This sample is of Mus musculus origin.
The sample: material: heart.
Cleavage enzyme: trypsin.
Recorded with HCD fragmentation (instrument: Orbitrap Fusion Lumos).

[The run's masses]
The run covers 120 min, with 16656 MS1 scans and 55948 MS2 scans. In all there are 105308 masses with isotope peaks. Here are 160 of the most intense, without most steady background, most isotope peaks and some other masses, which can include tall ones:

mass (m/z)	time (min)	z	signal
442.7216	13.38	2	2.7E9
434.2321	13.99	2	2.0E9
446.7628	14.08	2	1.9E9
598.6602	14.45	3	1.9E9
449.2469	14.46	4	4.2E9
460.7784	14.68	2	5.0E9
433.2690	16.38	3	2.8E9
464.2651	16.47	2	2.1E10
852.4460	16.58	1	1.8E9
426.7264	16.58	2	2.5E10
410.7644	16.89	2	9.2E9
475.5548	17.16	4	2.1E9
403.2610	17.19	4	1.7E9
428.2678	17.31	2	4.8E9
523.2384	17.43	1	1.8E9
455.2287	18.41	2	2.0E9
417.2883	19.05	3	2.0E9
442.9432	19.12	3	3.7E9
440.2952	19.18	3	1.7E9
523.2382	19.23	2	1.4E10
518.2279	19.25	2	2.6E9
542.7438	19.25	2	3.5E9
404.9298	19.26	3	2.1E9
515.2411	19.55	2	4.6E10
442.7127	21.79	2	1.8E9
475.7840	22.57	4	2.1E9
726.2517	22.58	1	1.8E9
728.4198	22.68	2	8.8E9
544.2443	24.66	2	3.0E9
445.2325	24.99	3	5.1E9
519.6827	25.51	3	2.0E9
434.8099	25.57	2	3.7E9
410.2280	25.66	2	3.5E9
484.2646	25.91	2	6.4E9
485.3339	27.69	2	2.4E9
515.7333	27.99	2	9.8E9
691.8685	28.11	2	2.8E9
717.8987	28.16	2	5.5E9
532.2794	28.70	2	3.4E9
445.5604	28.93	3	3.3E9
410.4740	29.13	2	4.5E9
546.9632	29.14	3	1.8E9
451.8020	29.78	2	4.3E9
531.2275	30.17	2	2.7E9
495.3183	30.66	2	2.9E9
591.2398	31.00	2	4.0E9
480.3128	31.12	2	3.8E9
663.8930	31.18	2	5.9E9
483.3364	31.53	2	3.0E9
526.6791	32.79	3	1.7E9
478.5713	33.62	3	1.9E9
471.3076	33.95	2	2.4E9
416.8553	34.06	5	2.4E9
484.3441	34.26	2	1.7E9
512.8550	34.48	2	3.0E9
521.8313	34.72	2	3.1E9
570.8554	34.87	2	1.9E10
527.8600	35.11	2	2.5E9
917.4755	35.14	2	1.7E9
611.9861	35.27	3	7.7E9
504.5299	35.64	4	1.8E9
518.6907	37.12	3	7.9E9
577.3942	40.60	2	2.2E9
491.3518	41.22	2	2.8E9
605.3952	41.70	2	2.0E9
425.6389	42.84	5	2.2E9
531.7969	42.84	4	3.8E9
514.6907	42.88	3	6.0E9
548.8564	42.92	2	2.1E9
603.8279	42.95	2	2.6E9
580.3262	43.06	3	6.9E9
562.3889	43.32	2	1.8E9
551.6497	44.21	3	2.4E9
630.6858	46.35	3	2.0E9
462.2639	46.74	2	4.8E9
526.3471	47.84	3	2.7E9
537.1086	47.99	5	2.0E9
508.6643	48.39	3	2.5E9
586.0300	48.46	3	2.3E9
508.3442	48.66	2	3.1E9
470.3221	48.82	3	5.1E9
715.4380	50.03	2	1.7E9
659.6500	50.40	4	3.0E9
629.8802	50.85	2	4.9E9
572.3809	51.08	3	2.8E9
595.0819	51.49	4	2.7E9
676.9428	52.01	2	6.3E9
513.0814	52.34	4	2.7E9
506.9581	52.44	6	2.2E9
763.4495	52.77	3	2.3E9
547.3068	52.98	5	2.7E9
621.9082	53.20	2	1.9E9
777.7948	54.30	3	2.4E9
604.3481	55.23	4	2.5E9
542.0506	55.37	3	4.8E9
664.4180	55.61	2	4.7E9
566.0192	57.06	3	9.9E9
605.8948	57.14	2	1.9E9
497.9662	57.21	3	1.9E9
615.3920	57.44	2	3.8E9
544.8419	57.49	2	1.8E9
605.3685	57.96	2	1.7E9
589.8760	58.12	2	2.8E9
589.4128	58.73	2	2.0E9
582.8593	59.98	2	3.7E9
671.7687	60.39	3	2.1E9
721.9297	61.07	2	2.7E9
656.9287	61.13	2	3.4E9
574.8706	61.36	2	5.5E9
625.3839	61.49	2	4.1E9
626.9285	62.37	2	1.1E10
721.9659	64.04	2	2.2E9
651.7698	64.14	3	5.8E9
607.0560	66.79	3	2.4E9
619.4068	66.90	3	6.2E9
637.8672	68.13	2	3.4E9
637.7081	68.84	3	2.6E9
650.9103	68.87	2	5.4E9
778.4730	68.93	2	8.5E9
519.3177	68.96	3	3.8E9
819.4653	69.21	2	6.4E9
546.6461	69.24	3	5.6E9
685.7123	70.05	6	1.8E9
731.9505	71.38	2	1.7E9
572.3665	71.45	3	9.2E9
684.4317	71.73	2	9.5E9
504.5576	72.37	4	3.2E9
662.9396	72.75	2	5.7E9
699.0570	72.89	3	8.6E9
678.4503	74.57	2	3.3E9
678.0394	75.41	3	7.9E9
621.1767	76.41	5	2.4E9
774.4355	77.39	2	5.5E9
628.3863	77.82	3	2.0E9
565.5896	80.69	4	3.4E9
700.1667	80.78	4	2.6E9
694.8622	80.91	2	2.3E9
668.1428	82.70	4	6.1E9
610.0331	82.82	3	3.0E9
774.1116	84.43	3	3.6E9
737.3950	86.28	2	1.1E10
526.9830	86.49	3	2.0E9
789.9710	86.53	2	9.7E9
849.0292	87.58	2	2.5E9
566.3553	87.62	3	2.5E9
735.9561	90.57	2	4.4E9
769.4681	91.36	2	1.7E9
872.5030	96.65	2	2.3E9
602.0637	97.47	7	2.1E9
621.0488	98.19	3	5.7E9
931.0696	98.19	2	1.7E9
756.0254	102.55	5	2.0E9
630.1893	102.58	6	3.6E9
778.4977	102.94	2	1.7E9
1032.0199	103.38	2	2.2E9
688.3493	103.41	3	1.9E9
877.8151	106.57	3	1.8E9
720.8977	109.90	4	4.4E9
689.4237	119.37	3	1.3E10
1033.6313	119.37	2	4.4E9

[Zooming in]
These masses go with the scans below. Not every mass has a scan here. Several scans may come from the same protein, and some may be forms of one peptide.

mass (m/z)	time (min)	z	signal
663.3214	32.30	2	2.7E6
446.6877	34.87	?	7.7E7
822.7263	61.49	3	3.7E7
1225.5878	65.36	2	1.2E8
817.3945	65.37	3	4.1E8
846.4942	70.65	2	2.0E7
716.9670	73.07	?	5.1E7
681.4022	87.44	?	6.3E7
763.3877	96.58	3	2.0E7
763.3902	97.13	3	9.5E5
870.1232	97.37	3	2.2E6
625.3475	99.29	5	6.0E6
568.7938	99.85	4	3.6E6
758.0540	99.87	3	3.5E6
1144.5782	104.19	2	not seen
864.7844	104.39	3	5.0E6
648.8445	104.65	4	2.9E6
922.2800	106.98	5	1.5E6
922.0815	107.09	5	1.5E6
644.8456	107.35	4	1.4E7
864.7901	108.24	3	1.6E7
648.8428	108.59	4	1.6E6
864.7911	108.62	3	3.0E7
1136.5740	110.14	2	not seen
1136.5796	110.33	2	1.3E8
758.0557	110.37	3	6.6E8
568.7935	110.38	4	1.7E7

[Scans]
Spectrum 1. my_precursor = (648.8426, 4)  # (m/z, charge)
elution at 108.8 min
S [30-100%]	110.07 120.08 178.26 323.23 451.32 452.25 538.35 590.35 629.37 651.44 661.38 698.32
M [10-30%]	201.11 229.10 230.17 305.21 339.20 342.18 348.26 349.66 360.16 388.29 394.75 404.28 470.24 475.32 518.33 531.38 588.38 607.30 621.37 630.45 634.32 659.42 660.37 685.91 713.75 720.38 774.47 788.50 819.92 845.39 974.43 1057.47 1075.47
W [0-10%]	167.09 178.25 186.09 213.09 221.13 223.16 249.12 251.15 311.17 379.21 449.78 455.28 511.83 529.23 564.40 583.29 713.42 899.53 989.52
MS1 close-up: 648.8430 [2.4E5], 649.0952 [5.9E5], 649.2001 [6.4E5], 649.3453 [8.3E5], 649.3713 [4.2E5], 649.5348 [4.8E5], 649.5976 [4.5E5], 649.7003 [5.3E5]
Ions assigned:
  451.32 y1
  538.35 y2
  651.44 y3
  788.50 y4
  394.75 y4++
  629.37 y8++
  685.91 y9++
  452.25 b1
  583.29 b2
  698.32 b3
  845.39 b4
  974.43 b5
  1075.47 b6
  899.53 y5-NH3
  449.78 y5-H2O++
  634.32 b3-CH4SO
  1057.47 b6-H2O
  201.11 PM-CO internal
  221.13 TF-CO internal
  223.16 HI-CO internal
  229.10 PM internal
  249.12 TF internal
  251.15 HI internal
  342.18 LPM internal
  379.21 LQH internal
  470.24 PMLQ internal
  607.30 PMLQH internal
  720.38 PMLQHI internal
  110.07 imm(H)
  120.08 imm(F)
  305.21 whole tag
Proposed sequence: [+304.2071]-M[+15.9949]MDFETFLPMLQHISK[+304.2071]
Confidence in the match: very likely
Next best: [+304.2071]-MM[+15.9949]DFETFLPMLQHISK[+304.2071], long shot
Same sequence; the site is what is uncertain.

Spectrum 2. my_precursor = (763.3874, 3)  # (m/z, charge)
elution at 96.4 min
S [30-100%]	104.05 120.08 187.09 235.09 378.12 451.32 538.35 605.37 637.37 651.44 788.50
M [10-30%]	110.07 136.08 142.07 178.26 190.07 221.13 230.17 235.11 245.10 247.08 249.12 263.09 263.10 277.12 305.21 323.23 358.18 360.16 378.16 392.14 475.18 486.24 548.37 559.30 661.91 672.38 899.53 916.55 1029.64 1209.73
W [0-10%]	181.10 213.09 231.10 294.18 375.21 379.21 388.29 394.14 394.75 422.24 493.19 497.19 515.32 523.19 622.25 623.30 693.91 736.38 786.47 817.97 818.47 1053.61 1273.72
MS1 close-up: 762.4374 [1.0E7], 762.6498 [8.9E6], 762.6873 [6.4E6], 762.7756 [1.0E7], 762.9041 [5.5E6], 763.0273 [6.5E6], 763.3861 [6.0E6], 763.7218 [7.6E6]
Against scan 1, this peptide measures about 304.20 Da lighter. The peaks in common include that scan's y1, y2, y3, y4 and y4++.
Ions assigned:
  451.32 y1
  538.35 y2
  651.44 y3
  788.50 y4
  394.75 y4++
  916.55 y5
  1029.64 y6
  515.32 y6++
  1273.72 y8
  637.37 y8++
  693.91 y9++
  817.97 y11++
  263.09 b2
  378.12 b3
  899.53 y5-NH3
  1209.73 y8-CH4SO
  605.37 y8-CH4SO++
  661.91 y9-CH4SO++
  235.09 a2
  213.09 ET-H2O internal
  221.13 TF-CO internal
  231.10 ET internal
  235.11 DF-CO internal
  245.10 PM[+15.9949] internal
  247.08 MD internal
  249.12 TF internal
  263.10 DF internal
  277.12 FE internal
  358.18 LPM[+15.9949] internal
  360.16 FET-H2O internal
  378.16 FET internal
  379.21 LQH internal
  392.14 DFE internal
  394.14 MDF internal
  486.24 PM[+15.9949]LQ internal
  493.19 DFET internal
  523.19 MDFE internal
  623.30 PM[+15.9949]LQH internal
  736.38 PM[+15.9949]LQHI internal
  104.05 imm(M)
  110.07 imm(H)
  120.08 imm(F)
  305.21 whole tag
  818.47 y11++ 13C
Proposed sequence: MMDFETFLPM[+15.9949]LQHISK[+304.2071]
Confidence in the match: very likely
Next best: MMDFETFLP[+15.9949]MLQHISK[+304.2071], long shot
Same sequence; the site is what is uncertain.

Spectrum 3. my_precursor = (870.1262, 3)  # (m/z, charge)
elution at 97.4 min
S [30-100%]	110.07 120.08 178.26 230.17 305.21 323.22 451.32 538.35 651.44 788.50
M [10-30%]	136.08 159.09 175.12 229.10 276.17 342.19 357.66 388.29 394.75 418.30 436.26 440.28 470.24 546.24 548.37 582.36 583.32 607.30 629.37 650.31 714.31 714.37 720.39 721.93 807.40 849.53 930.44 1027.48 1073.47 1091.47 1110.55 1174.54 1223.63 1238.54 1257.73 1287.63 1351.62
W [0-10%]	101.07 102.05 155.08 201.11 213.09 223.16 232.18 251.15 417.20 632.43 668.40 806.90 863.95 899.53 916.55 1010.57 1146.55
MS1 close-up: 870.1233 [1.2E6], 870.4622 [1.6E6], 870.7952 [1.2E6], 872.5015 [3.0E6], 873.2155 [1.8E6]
Compared with scan 1, the neutral mass is about 16.02 Da heavier. The peaks in common include scan 1's y1, y2, y3, y4, y4++ and y8++. Shifted by that mass: scan 1's b6 to 1091.47.
Ions assigned:
  451.32 y1
  538.35 y2
  651.44 y3
  788.50 y4
  394.75 y4++
  916.55 y5
  1257.73 y8
  629.37 y8++
  714.31 b3
  1091.47 b6
  1238.54 b7
  1351.62 b8
  899.53 y5-NH3
  650.31 b3-CH4SO
  1027.48 b6-CH4SO
  1073.47 b6-H2O
  1174.54 b7-CH4SO
  1287.63 b8-CH4SO
  201.11 PM-CO internal
  223.16 HI-CO internal
  229.10 PM internal
  251.15 HI internal
  342.19 LPM internal
  470.24 PMLQ internal
  607.30 PMLQH internal
  720.39 PMLQHI internal
  101.07 imm(Q)
  102.05 imm(E)
  110.07 imm(H)
  120.08 imm(F)
  305.21 whole tag
Proposed sequence: [+304.2071]-M[+15.9949]M[+15.9949]DFETFLPMLQHISK[+304.2071]
Confidence in the match: near certain
Next best: none

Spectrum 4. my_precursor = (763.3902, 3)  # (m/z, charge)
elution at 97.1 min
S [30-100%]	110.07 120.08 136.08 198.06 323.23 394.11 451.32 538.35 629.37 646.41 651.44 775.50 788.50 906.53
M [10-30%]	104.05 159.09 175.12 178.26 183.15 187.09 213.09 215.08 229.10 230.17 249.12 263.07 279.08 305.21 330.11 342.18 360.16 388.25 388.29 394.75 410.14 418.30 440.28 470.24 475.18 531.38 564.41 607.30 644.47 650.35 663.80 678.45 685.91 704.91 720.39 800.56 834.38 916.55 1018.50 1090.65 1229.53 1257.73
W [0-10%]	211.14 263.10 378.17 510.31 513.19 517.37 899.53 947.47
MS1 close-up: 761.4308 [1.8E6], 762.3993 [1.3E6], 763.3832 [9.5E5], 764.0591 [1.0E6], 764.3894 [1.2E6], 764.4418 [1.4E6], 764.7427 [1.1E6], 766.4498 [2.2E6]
The same precursor as scan 2. A modification may sit on another residue here, which would move the fragments between the two sites. Recurring here: scan 2's y1, y2, y3, y4, y4++ and y5.
Ions assigned:
  451.32 y1
  538.35 y2
  651.44 y3
  788.50 y4
  394.75 y4++
  916.55 y5
  1257.73 y8
  629.37 y8++
  685.91 y9++
  279.08 b2
  394.11 b3
  899.53 y5-NH3
  215.08 b2-CH4SO
  330.11 b3-CH4SO
  342.18 LPM internal
  360.16 FET-H2O internal
  378.17 FET internal
  470.24 PMLQ internal
  607.30 PMLQH internal
  720.39 PMLQHI internal
  104.05 imm(M)
  110.07 imm(H)
  120.08 imm(F)
  305.21 whole tag
Proposed sequence: M[+15.9949]MDFETFLPMLQHISK[+304.2071]
Confidence in the match: toss-up
Next best: MM[+15.9949]DFETFLPMLQHISK[+304.2071], toss-up
Same sequence; the site is what is uncertain.

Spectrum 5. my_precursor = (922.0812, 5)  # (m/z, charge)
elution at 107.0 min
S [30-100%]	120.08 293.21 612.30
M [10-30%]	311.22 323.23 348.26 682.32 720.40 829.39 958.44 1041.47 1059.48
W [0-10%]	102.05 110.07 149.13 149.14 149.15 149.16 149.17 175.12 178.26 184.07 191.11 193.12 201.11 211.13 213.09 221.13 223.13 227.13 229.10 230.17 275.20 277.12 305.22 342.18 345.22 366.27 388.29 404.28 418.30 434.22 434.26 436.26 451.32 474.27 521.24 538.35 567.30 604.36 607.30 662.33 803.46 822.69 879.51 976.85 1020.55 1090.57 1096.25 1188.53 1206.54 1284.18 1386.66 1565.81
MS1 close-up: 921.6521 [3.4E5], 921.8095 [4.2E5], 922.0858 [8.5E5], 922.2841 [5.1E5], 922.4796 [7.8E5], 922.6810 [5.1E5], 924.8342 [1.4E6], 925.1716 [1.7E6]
Ions assigned:
  175.12 y1
  345.22 y3
  474.27 y4
  720.40 y6
  1386.66 y12
  1284.18 y17++
  1096.25 y23+++
  436.26 b1
  567.30 b2
  682.32 b3
  829.39 b4
  958.44 b5
  1059.48 b6
  1206.54 b7
  1041.47 b6-H2O
  1188.53 b7-H2O
  342.18 LPM internal
  607.30 PMLQH internal
  102.05 imm(E)
  110.07 imm(H)
  120.08 imm(F)
  305.22 whole tag
Proposed sequence: [+304.2071]-MMDFETFLPMLQHISK[+304.2071]NK[+304.2071]DTGTYEDFVEGLR at M+1
Confidence in the match: very likely
Next best: none

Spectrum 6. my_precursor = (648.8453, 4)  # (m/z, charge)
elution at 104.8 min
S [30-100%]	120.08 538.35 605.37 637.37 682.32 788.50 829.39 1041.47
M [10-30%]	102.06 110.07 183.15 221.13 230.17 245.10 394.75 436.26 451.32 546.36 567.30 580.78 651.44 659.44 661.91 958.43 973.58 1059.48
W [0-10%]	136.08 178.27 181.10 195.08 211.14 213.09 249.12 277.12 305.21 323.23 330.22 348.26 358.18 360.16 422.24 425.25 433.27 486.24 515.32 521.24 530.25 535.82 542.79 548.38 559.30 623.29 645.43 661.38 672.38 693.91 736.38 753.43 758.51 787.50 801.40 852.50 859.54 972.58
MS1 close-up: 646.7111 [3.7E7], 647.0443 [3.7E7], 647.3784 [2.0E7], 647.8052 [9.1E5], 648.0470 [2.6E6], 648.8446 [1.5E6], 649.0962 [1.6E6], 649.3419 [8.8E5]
The same precursor as scan 1, but 4 min earlier. A modification may sit on another residue here, which would move the fragments between the two sites. Recurring here: scan 1's y1, y2, y3, y4 and y4++.
Ions assigned:
  451.32 y1
  538.35 y2
  651.44 y3
  788.50 y4
  394.75 y4++
  515.32 y6++
  637.37 y8++
  425.25 y8+++
  693.91 y9++
  436.26 b1
  567.30 b2
  682.32 b3
  829.39 b4
  958.43 b5
  1059.48 b6
  605.37 y8-CH4SO++
  661.91 y9-CH4SO++
  1041.47 b6-H2O
  801.40 a4
  183.15 LP-CO internal
  211.14 LP internal
  221.13 TF-CO internal
  245.10 PM[+15.9949] internal
  249.12 TF internal
  277.12 FE internal
  358.18 LPM[+15.9949] internal
  486.24 PM[+15.9949]LQ internal
  623.29 PM[+15.9949]LQH internal
  736.38 PM[+15.9949]LQHI internal
  102.06 imm(E)
  110.07 imm(H)
  120.08 imm(F)
  305.21 whole tag
Proposed sequence: [+304.2071]-MMDFETFLPM[+15.9949]LQHISK[+304.2071]
Confidence in the match: near certain
Next best: none

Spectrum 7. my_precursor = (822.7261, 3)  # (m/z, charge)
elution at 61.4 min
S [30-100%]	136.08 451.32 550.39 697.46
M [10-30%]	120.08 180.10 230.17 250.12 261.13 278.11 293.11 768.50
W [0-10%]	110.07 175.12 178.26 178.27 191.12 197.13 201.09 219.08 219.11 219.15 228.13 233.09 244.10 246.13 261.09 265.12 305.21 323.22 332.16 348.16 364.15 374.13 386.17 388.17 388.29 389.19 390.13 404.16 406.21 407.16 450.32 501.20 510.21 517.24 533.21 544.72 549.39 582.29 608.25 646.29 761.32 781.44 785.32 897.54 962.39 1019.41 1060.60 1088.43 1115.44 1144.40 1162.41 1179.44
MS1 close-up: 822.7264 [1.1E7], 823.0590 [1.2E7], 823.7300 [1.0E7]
Ions assigned:
  451.32 y1
  550.39 y2
  697.46 y3
  768.50 y4
  897.54 y5
  1060.60 y6
  261.13 b2
  332.16 b3
  389.19 b4
  517.24 b5
  646.29 b6
  761.32 b7
  962.39 b9
  1019.41 b10
  1179.44 b11
  197.13 b2-CH4SO
  582.29 b6-CH4SO
  1115.44 b11-CH4SO
  1162.41 b11-NH3
  191.12 AF-CO internal
  201.09 EA internal
  219.08 M[+15.9949]A internal
  219.11 AF internal
  228.13 IN internal
  250.12 NY-CO internal
  265.12 YE-CO internal
  278.11 NY internal
  293.11 YE internal
  348.16 EAF internal
  364.15 YEA internal
  374.13 DSNG internal
  386.17 AGQE internal
  388.17 C[+57.0215]IN internal
  404.16 M[+15.9949]AGQ internal
  407.16 NYE internal
  120.08 imm(F)
  136.08 imm(Y)
  305.21 whole tag
Proposed sequence: LM[+15.9949]AGQEDSNGC[+57.0215]INYEAFVK[+304.2071]
Confidence in the match: near certain
Next best: none

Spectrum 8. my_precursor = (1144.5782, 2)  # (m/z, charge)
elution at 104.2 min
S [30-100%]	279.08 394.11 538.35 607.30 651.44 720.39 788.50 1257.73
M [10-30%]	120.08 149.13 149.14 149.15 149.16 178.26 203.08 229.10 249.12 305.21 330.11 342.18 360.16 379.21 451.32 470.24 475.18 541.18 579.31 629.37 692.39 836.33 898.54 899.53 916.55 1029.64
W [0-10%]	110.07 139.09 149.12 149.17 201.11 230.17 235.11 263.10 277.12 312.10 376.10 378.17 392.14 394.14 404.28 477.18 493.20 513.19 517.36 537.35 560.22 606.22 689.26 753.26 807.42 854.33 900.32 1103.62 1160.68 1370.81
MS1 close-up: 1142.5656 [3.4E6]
Same neutral mass as scan 2, in a different charge state, but 8 min later. A modification may sit on another residue here, which would move the fragments between the two sites. The peaks in common include that scan's y1, y2, y3, y4, y5 and y6.
Ions assigned:
  451.32 y1
  538.35 y2
  651.44 y3
  788.50 y4
  916.55 y5
  1029.64 y6
  1160.68 y7
  1257.73 y8
  629.37 y8++
  1370.81 y9
  279.08 b2
  394.11 b3
  541.18 b4
  898.54 y5-H2O
  899.53 y5-NH3
  330.11 b3-CH4SO
  376.10 b3-H2O
  477.18 b4-CH4SO
  606.22 b5-CH4SO
  753.26 b6-H2O
  900.32 b7-H2O
  201.11 PM-CO internal
  229.10 PM internal
  235.11 DF-CO internal
  249.12 TF internal
  263.10 DF internal
  277.12 FE internal
  342.18 LPM internal
  360.16 FET-H2O internal
  378.17 FET internal
  379.21 LQH internal
  392.14 DFE internal
  470.24 PMLQ internal
  493.20 DFET internal
  607.30 PMLQH internal
  720.39 PMLQHI internal
  110.07 imm(H)
  120.08 imm(F)
  305.21 whole tag
Proposed sequence: MM[+15.9949]DFETFLPMLQHISK[+304.2071]
Confidence in the match: toss-up
Next best: M[+15.9949]MDFETFLPMLQHISK[+304.2071], long shot
Same sequence; the site is what is uncertain.

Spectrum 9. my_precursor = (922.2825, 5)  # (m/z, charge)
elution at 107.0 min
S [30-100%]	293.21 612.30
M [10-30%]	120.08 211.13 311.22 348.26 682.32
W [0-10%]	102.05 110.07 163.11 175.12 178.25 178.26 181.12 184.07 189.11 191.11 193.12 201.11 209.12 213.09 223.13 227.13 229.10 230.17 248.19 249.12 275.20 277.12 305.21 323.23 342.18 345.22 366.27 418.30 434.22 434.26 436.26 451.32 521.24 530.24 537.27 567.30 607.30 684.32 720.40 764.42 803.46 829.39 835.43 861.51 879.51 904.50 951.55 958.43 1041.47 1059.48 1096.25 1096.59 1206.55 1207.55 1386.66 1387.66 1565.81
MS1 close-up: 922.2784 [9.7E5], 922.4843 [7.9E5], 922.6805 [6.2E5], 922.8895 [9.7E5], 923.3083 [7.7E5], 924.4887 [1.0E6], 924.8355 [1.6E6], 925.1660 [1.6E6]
Ions assigned:
  175.12 y1
  345.22 y3
  720.40 y6
  835.43 y7
  1386.66 y12
  1096.25 y23+++
  436.26 b1
  567.30 b2
  682.32 b3
  829.39 b4
  958.43 b5
  1059.48 b6
  1206.55 b7
  1041.47 b6-H2O
  342.18 LPM internal
  607.30 PMLQH internal
  102.05 imm(E)
  110.07 imm(H)
  120.08 imm(F)
  305.21 whole tag
  1096.59 y23+++ 13C
  1207.55 b7 13C
  1387.66 y12 13C
Proposed sequence: [+304.2071]-MMDFETFLPMLQHISK[+304.2071]NK[+304.2071]DTGTYEDFVEGLR at M+2
Confidence in the match: very likely
Next best: none

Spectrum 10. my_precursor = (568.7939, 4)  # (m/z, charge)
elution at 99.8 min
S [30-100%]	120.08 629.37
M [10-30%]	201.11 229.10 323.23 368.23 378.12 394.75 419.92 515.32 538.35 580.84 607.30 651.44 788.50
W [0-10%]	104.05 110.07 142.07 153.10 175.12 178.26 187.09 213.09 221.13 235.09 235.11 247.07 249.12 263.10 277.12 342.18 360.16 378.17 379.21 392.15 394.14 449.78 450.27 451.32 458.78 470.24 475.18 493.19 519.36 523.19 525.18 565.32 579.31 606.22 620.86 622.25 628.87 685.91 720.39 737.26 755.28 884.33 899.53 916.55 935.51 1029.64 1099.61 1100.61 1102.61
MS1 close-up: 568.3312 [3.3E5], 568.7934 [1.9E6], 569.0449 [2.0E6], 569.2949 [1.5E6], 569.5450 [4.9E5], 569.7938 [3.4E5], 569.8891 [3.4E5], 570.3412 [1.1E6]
Against scan 2, this peptide measures about 15.99 Da lighter. Shared peaks include scan 2's y1, y2, y3, y4, y4++, y5, y6 and y6++. Moved by the same mass, divided by the ion's charge: scan 2's y8++ to 629.37, y9++ to 685.91.
Ions assigned:
  451.32 y1
  538.35 y2
  651.44 y3
  788.50 y4
  394.75 y4++
  916.55 y5
  458.78 y5++
  1029.64 y6
  515.32 y6++
  580.84 y7++
  629.37 y8++
  419.92 y8+++
  685.91 y9++
  378.12 b3
  525.18 b4
  755.28 b6
  899.53 y5-NH3
  449.78 y5-H2O++
  450.27 y5-NH3++
  620.86 y8-NH3++
  737.26 b6-H2O
  884.33 b7-H2O
  235.09 a2
  201.11 PM-CO internal
  221.13 TF-CO internal
  229.10 PM internal
  235.11 DF-CO internal
  247.07 MD internal
  249.12 TF internal
  263.10 DF internal
  277.12 FE internal
  342.18 LPM internal
  360.16 FET-H2O internal
  378.17 FET internal
  379.21 LQH internal
  392.15 DFE internal
  394.14 MDF internal
  470.24 PMLQ internal
  493.19 DFET internal
  523.19 MDFE internal
  607.30 PMLQH internal
  720.39 PMLQHI internal
  104.05 imm(M)
  110.07 imm(H)
  120.08 imm(F)
Proposed sequence: MMDFETFLPMLQHISK[+304.2071]
Confidence in the match: near certain
Next best: none

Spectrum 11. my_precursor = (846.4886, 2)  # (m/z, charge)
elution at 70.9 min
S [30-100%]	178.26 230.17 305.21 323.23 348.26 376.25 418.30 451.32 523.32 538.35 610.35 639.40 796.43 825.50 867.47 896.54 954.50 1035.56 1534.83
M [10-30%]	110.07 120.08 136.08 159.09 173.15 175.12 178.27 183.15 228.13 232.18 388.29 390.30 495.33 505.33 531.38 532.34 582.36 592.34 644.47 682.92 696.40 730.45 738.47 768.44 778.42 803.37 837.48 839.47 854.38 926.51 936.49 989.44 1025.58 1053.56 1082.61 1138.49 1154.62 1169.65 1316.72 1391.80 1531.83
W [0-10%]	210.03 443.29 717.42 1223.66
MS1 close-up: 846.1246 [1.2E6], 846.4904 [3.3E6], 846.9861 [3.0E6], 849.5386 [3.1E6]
Ions assigned:
  451.32 y1
  538.35 y2
  639.40 y3
  738.47 y4
  825.50 y5
  896.54 y6
  1082.61 y7
  1169.65 y8
  1316.72 y9
  376.25 b1
  523.32 b2
  610.35 b3
  796.43 b4
  867.47 b5
  954.50 b6
  1053.56 b7
  1154.62 b8
  592.34 b3-H2O
  778.42 b4-H2O
  936.49 b6-H2O
  1035.56 b7-H2O
  348.26 a1
  495.33 a2
  582.36 a3
  768.44 a4
  839.47 a5
  926.51 a6
  1025.58 a7
  837.48 prec-H2O++
  120.08 imm(F)
  159.09 imm(W)
  305.21 whole tag
Proposed sequence: [+304.2071]-AFSWASVTSK[+304.2071]
Confidence in the match: near certain
Next best: none

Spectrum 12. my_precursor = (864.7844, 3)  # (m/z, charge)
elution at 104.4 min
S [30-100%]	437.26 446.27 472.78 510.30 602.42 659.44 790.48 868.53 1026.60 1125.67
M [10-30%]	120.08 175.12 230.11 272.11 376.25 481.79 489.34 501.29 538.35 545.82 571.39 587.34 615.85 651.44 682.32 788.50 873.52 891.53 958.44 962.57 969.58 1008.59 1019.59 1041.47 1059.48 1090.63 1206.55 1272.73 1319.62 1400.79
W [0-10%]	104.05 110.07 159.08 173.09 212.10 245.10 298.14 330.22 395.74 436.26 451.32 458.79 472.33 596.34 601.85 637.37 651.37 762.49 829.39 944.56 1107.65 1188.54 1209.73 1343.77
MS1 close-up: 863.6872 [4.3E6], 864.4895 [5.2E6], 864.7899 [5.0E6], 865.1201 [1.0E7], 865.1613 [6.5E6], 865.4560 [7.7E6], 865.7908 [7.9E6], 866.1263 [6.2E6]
Same neutral mass as scan 1, in a different charge state, but 4 min earlier. A modification may sit on another residue here, which would move the fragments between the two sites. Recurring here: scan 1's y1, y2, y3 and y4.
Ions assigned:
  451.32 y1
  538.35 y2
  651.44 y3
  788.50 y4
  458.79 y5++
  637.37 y8++
  436.26 b1
  682.32 b3
  829.39 b4
  958.44 b5
  1059.48 b6
  1206.55 b7
  1209.73 y8-CH4SO
  1041.47 b6-H2O
  1188.54 b7-H2O
  104.05 imm(M)
  110.07 imm(H)
  120.08 imm(F)
Proposed sequence: [+304.2071]-MMDFETFLPM[+15.9949]LQHISK[+304.2071]
Confidence in the match: very likely
Next best: none
Apparently also in the isolation window: [+304.2071]-ALIGMTAGATGAFVGTPAEVALIR (3+), giving y1 175.12, y4 472.33, b2 489.34, y5 571.39, b3 602.42, b4 659.44, b5 790.48, y8 868.53, b6 891.53, b7 962.57, y9 969.58, b8 1019.59, y10 1026.60, b9 1090.63, y11 1125.67, y12 1272.73, y13 1343.77, y14 1400.79

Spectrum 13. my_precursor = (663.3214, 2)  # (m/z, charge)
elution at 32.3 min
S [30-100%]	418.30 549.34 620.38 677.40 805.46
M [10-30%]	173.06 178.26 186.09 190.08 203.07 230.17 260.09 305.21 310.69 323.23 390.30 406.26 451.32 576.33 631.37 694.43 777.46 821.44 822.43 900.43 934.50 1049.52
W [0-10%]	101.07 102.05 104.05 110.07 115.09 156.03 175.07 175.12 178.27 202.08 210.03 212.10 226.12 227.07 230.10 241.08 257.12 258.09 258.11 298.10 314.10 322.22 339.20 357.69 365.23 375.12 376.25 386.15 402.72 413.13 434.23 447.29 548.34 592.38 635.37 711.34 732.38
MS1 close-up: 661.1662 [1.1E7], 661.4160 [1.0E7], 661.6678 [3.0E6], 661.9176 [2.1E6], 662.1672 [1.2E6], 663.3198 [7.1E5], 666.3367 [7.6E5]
Ions assigned:
  190.08 y2
  418.30 b1
  549.34 b2
  620.38 b3
  677.40 b4
  805.46 b5
  934.50 b6
  1049.52 b7
  173.06 y2-NH3
  260.09 y3-NH3
  375.12 y4-NH3
  390.30 a1
  592.38 a3
  777.46 a5
  175.07 DS-CO internal
  186.09 GQ internal
  202.08 SN internal
  203.07 DS internal
  257.12 AGQ internal
  258.11 QE internal
  101.07 imm(Q)
  102.05 imm(E)
  104.05 imm(M)
  305.21 whole tag
Proposed sequence: [+304.2071]-LMAGQEDSNG
Confidence in the match: near certain
Next best: none

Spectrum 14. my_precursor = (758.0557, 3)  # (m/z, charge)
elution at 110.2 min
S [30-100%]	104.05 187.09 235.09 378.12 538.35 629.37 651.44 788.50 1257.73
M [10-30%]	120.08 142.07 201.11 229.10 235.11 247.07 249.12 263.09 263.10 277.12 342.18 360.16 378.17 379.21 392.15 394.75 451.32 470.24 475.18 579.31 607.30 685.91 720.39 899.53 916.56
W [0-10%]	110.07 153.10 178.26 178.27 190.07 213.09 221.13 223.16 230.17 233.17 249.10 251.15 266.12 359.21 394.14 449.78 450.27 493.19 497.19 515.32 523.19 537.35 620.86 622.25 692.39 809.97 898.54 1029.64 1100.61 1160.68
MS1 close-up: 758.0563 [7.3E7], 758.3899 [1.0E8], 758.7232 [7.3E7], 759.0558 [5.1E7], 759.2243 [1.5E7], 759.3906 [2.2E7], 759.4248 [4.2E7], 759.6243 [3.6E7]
Same neutral mass as scan 10, at another charge, but 10 min later. Recurring here: scan 10's y3, y4, y4++, y5, y6, y6++, y8++ and y9++.
Ions assigned:
  451.32 y1
  538.35 y2
  651.44 y3
  788.50 y4
  394.75 y4++
  916.56 y5
  1029.64 y6
  515.32 y6++
  1160.68 y7
  1257.73 y8
  629.37 y8++
  685.91 y9++
  809.97 y11++
  263.09 b2
  378.12 b3
  898.54 y5-H2O
  899.53 y5-NH3
  449.78 y5-H2O++
  450.27 y5-NH3++
  620.86 y8-NH3++
  235.09 a2
  201.11 PM-CO internal
  221.13 TF-CO internal
  223.16 HI-CO internal
  229.10 PM internal
  235.11 DF-CO internal
  247.07 MD internal
  249.12 TF internal
  251.15 HI internal
  263.10 DF internal
  266.12 QH internal
  277.12 FE internal
  342.18 LPM internal
  360.16 FET-H2O internal
  378.17 FET internal
  379.21 LQH internal
  392.15 DFE internal
  394.14 MDF internal
  470.24 PMLQ internal
  493.19 DFET internal
  523.19 MDFE internal
  607.30 PMLQH internal
  720.39 PMLQHI internal
  104.05 imm(M)
  110.07 imm(H)
  120.08 imm(F)
Proposed sequence: MMDFETFLPMLQHISK[+304.2071]
Confidence in the match: near certain
Next best: none

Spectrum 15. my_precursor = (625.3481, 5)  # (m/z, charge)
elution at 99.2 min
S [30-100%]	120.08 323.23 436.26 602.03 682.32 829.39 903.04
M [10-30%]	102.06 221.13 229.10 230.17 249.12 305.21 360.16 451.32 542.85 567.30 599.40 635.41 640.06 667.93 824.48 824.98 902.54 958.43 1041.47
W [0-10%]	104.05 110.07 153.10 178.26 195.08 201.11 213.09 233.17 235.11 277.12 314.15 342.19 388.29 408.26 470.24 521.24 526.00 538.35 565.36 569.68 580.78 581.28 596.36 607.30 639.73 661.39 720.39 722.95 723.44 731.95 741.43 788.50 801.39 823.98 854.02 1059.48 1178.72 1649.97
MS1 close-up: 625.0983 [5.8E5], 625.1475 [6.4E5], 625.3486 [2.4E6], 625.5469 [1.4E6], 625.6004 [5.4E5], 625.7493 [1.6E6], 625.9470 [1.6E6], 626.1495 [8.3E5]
Relative to scan 6, this peptide measures about 530.35 Da heavier. The peaks in common include scan 6's b1, b2, b3, b4, b5, b6 and y1. Moved by the same mass, divided by the ion's charge: scan 6's y8++ to 902.54 (y10++ here), y8+++ to 602.03 (y10+++ here).
Ions assigned:
  451.32 y1
  565.36 y2
  542.85 y4++
  599.40 y5++
  667.93 y6++
  731.95 y7++
  788.50 y8++
  526.00 y8+++
  854.02 y9++
  569.68 y9+++
  902.54 y10++
  602.03 y10+++
  639.73 y11+++
  436.26 b1
  567.30 b2
  682.32 b3
  829.39 b4
  958.43 b5
  1059.48 b6
  722.95 y7-H2O++
  723.44 y7-NH3++
  1041.47 b6-H2O
  408.26 a1
  801.39 a4
  201.11 PM-CO internal
  221.13 TF-CO internal
  229.10 PM internal
  249.12 TF internal
  277.12 FE internal
  342.19 LPM internal
  470.24 PMLQ internal
  607.30 PMLQH internal
  720.39 PMLQHI internal
  102.06 imm(E)
  104.05 imm(M)
  110.07 imm(H)
  120.08 imm(F)
  305.21 whole tag
  640.06 y11+++ 13C
  903.04 y10++ 13C
Proposed sequence: [+304.2071]-MMDFETFLPMLQHISK[+304.2071]NK[+304.2071]
Confidence in the match: near certain
Next best: none

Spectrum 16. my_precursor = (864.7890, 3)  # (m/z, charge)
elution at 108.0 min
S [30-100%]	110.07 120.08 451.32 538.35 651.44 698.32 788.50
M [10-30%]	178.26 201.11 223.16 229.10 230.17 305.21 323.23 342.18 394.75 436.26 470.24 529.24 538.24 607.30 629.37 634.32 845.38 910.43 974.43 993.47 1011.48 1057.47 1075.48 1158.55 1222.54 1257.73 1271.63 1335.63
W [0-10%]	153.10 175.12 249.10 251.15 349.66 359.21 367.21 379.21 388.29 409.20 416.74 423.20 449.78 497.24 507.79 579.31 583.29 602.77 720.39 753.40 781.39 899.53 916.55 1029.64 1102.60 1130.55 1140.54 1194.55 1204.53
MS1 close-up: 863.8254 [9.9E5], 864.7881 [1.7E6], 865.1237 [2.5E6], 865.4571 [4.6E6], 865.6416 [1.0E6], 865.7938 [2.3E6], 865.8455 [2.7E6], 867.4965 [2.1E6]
The same neutral mass as scan 1, at another charge. A modification may sit on another residue here, which would move the fragments between the two sites. Shared peaks include scan 1's b5, b6, y1, y2, y3, y4, y4++ and y8++.
Ions assigned:
  451.32 y1
  538.35 y2
  651.44 y3
  788.50 y4
  394.75 y4++
  916.55 y5
  1029.64 y6
  1257.73 y8
  629.37 y8++
  436.26 b1
  583.29 b2
  698.32 b3
  845.38 b4
  974.43 b5
  1075.48 b6
  1222.54 b7
  1335.63 b8
  899.53 y5-NH3
  449.78 y5-H2O++
  634.32 b3-CH4SO
  781.39 b4-CH4SO
  910.43 b5-CH4SO
  1011.48 b6-CH4SO
  1057.47 b6-H2O
  1158.55 b7-CH4SO
  1204.53 b7-H2O
  1271.63 b8-CH4SO
  1194.55 a7
  201.11 PM-CO internal
  223.16 HI-CO internal
  229.10 PM internal
  251.15 HI internal
  342.18 LPM internal
  379.21 LQH internal
  470.24 PMLQ internal
  607.30 PMLQH internal
  720.39 PMLQHI internal
  110.07 imm(H)
  120.08 imm(F)
  305.21 whole tag
Proposed sequence: [+304.2071]-MM[+15.9949]DFETFLPMLQHISK[+304.2071]
Confidence in the match: very likely
Next best: none

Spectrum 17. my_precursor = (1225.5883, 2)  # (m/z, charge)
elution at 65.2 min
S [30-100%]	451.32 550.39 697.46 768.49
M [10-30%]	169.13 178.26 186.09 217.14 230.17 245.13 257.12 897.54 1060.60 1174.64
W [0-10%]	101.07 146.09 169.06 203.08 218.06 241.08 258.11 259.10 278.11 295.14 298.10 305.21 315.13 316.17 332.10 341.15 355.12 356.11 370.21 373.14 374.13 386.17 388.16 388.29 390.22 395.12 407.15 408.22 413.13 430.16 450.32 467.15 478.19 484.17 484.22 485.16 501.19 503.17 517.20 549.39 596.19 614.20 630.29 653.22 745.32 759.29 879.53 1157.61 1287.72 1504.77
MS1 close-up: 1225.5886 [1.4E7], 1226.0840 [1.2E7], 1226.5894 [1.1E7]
Compared with scan 7, this peptide measures about 15.99 Da lighter. The peaks in common include that scan's y1, y2, y3, y4, y5 and y6. Shifted by that mass: scan 7's b2 to 245.13, b3 to 316.17, b6 to 630.29, b7 to 745.32.
Ions assigned:
  451.32 y1
  550.39 y2
  697.46 y3
  768.49 y4
  897.54 y5
  1060.60 y6
  1174.64 y7
  1287.72 y8
  1504.77 y10
  245.13 b2
  316.17 b3
  630.29 b6
  745.32 b7
  879.53 y5-H2O
  1157.61 y7-NH3
  484.22 b5-NH3
  217.14 a2
  186.09 GQ internal
  203.08 MA internal
  218.06 GC[+57.0215] internal
  257.12 AGQ internal
  258.11 QE internal
  259.10 SNG internal
  278.11 NY internal
  315.13 GQE internal
  332.10 NGC[+57.0215] internal
  355.12 QED-H2O internal
  373.14 QED internal
  374.13 DSNG internal
  386.17 AGQE internal
  388.16 C[+57.0215]IN internal
  407.15 NYE internal
  430.16 GQED internal
  478.19 NYEA internal
  101.07 imm(Q)
  305.21 whole tag
Proposed sequence: LMAGQEDSNGC[+57.0215]INYEAFVK[+304.2071]
Confidence in the match: near certain
Next best: none

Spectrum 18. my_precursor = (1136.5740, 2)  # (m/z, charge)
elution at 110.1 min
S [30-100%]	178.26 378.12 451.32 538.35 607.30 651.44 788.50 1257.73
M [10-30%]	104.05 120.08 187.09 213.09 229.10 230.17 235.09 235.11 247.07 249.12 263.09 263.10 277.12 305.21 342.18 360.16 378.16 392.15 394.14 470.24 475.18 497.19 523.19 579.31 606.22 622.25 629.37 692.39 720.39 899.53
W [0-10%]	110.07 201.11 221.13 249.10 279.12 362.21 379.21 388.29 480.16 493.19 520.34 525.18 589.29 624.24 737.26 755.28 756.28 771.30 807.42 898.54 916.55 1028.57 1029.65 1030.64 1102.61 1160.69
Same neutral mass as scan 14, in a different charge state and at about the same time. The peaks in common include that scan's y1, y2, y3, y4, y5, y7, y8 and y8++.
Ions assigned:
  451.32 y1
  538.35 y2
  651.44 y3
  788.50 y4
  916.55 y5
  1160.69 y7
  1257.73 y8
  629.37 y8++
  263.09 b2
  378.12 b3
  525.18 b4
  755.28 b6
  520.34 y2-H2O
  898.54 y5-H2O
  899.53 y5-NH3
  737.26 b6-H2O
  235.09 a2
  497.19 a4
  201.11 PM-CO internal
  221.13 TF-CO internal
  229.10 PM internal
  235.11 DF-CO internal
  247.07 MD internal
  249.12 TF internal
  263.10 DF internal
  277.12 FE internal
  342.18 LPM internal
  360.16 FET-H2O internal
  362.21 TFL internal
  378.16 FET internal
  379.21 LQH internal
  392.15 DFE internal
  394.14 MDF internal
  470.24 PMLQ internal
  493.19 DFET internal
  523.19 MDFE internal
  607.30 PMLQH internal
  720.39 PMLQHI internal
  104.05 imm(M)
  110.07 imm(H)
  120.08 imm(F)
  305.21 whole tag
Proposed sequence: MMDFETFLPMLQHISK[+304.2071]
Confidence in the match: near certain
Next best: none

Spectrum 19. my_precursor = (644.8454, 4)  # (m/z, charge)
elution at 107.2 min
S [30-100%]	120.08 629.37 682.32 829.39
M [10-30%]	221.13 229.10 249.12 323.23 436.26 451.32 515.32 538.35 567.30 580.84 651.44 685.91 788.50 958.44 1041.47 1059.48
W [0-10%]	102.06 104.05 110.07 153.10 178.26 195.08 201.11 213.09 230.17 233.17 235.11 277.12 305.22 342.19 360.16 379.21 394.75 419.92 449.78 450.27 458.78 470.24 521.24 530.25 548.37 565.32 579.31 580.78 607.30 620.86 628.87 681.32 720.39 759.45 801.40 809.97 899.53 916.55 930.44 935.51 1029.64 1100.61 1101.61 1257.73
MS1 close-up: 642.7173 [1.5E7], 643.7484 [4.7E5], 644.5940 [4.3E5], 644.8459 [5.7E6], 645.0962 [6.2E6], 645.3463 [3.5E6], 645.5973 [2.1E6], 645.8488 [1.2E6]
Relative to scan 10, this peptide measures about 304.21 Da heavier. Recurring here: that scan's y5, y5++, y6, y6++, y7++, y8++, y8+++ and y9++. Moved by the same mass: scan 10's b3 to 682.32, b4 to 829.39, b6 to 1059.48.
Ions assigned:
  451.32 y1
  538.35 y2
  651.44 y3
  788.50 y4
  394.75 y4++
  916.55 y5
  458.78 y5++
  1029.64 y6
  515.32 y6++
  580.84 y7++
  1257.73 y8
  629.37 y8++
  419.92 y8+++
  685.91 y9++
  759.45 y10++
  809.97 y11++
  436.26 b1
  567.30 b2
  682.32 b3
  829.39 b4
  958.44 b5
  1059.48 b6
  899.53 y5-NH3
  449.78 y5-H2O++
  450.27 y5-NH3++
  620.86 y8-NH3++
  1041.47 b6-H2O
  801.40 a4
  930.44 a5
  201.11 PM-CO internal
  221.13 TF-CO internal
  229.10 PM internal
  249.12 TF internal
  277.12 FE internal
  342.19 LPM internal
  379.21 LQH internal
  470.24 PMLQ internal
  607.30 PMLQH internal
  720.39 PMLQHI internal
  102.06 imm(E)
  104.05 imm(M)
  110.07 imm(H)
  120.08 imm(F)
  305.22 whole tag
Proposed sequence: [+304.2071]-MMDFETFLPMLQHISK[+304.2071]
Confidence in the match: near certain
Next best: none

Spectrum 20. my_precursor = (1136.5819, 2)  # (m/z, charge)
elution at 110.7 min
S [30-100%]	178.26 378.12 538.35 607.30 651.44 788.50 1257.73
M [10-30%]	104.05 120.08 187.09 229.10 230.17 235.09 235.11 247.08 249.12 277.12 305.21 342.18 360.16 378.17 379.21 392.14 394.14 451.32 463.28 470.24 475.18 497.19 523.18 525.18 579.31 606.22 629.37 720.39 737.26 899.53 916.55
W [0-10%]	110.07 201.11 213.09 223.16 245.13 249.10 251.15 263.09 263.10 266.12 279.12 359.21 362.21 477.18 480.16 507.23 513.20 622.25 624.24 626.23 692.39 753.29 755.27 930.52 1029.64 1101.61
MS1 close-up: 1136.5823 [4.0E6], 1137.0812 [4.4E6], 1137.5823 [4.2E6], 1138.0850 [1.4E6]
The same neutral mass as scan 10, at another charge, but 11 min later. The peaks in common include scan 10's b6, y1, y2, y3, y4, y5, y6 and y8++.
Ions assigned:
  451.32 y1
  538.35 y2
  651.44 y3
  788.50 y4
  916.55 y5
  1029.64 y6
  1257.73 y8
  629.37 y8++
  263.09 b2
  378.12 b3
  525.18 b4
  755.27 b6
  899.53 y5-NH3
  737.26 b6-H2O
  235.09 a2
  497.19 a4
  201.11 PM-CO internal
  223.16 HI-CO internal
  229.10 PM internal
  235.11 DF-CO internal
  245.13 ML internal
  247.08 MD internal
  249.12 TF internal
  251.15 HI internal
  263.10 DF internal
  266.12 QH internal
  277.12 FE internal
  342.18 LPM internal
  360.16 FET-H2O internal
  362.21 TFL internal
  378.17 FET internal
  379.21 LQH internal
  392.14 DFE internal
  394.14 MDF internal
  470.24 PMLQ internal
  523.18 MDFE internal
  607.30 PMLQH internal
  720.39 PMLQHI internal
  104.05 imm(M)
  110.07 imm(H)
  120.08 imm(F)
  305.21 whole tag
Proposed sequence: MMDFETFLPMLQHISK[+304.2071]
Confidence in the match: near certain
Next best: none

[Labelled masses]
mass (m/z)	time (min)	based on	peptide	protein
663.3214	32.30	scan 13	[+304.2071]-LMAGQEDSNG	Myl3
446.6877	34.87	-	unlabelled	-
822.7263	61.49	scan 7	LM[+15.9949]AGQEDSNGC[+57.0215]INYEAFVK[+304.2071]	Myl3
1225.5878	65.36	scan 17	LMAGQEDSNGC[+57.0215]INYEAFVK[+304.2071]	Myl3
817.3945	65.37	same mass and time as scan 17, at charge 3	LMAGQEDSNGC[+57.0215]INYEAFVK[+304.2071]	Myl3
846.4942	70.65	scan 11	[+304.2071]-AFSWASVTSK[+304.2071]	G3bp2
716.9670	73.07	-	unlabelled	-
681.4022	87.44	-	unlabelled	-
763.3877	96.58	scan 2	MMDFETFLPM[+15.9949]LQHISK[+304.2071] (site uncertain)	Myl3
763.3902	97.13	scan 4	M[+15.9949]MDFETFLPMLQHISK[+304.2071] (site uncertain)	Myl3
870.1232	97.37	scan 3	[+304.2071]-M[+15.9949]M[+15.9949]DFETFLPMLQHISK[+304.2071]	Myl3
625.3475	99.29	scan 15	[+304.2071]-MMDFETFLPMLQHISK[+304.2071]NK[+304.2071]	Myl3
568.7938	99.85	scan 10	MMDFETFLPMLQHISK[+304.2071]	Myl3
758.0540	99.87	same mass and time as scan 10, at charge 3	MMDFETFLPMLQHISK[+304.2071]	Myl3
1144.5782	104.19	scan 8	MM[+15.9949]DFETFLPMLQHISK[+304.2071] (site uncertain)	Myl3
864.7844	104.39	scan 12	[+304.2071]-MMDFETFLPM[+15.9949]LQHISK[+304.2071]	Myl3
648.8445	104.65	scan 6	[+304.2071]-MMDFETFLPM[+15.9949]LQHISK[+304.2071]	Myl3
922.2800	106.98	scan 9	[+304.2071]-MMDFETFLPMLQHISK[+304.2071]NK[+304.2071]DTGTYEDFVEGLR at M+2	Myl3
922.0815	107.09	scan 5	[+304.2071]-MMDFETFLPMLQHISK[+304.2071]NK[+304.2071]DTGTYEDFVEGLR at M+1	Myl3
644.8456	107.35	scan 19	[+304.2071]-MMDFETFLPMLQHISK[+304.2071]	Myl3
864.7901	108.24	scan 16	[+304.2071]-MM[+15.9949]DFETFLPMLQHISK[+304.2071]	Myl3
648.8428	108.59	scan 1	[+304.2071]-M[+15.9949]MDFETFLPMLQHISK[+304.2071] (site uncertain)	Myl3
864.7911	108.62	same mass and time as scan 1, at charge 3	[+304.2071]-M[+15.9949]MDFETFLPMLQHISK[+304.2071] (site uncertain)	Myl3
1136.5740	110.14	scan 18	MMDFETFLPMLQHISK[+304.2071]	Myl3
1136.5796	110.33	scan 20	MMDFETFLPMLQHISK[+304.2071]	Myl3
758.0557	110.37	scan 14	MMDFETFLPMLQHISK[+304.2071]	Myl3
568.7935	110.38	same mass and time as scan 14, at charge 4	MMDFETFLPMLQHISK[+304.2071]	Myl3

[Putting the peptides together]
- Scans 1, 2, 3, 4, 5, 6, 7, 8, 9, 10, 12, 13, 14, 15, 16, 17, 18, 19 and 20: 5 peptides of Myosin light chain 3 (Myl3, P09542). These scans cover residues 117-147 and 181-199 of its 204 residues.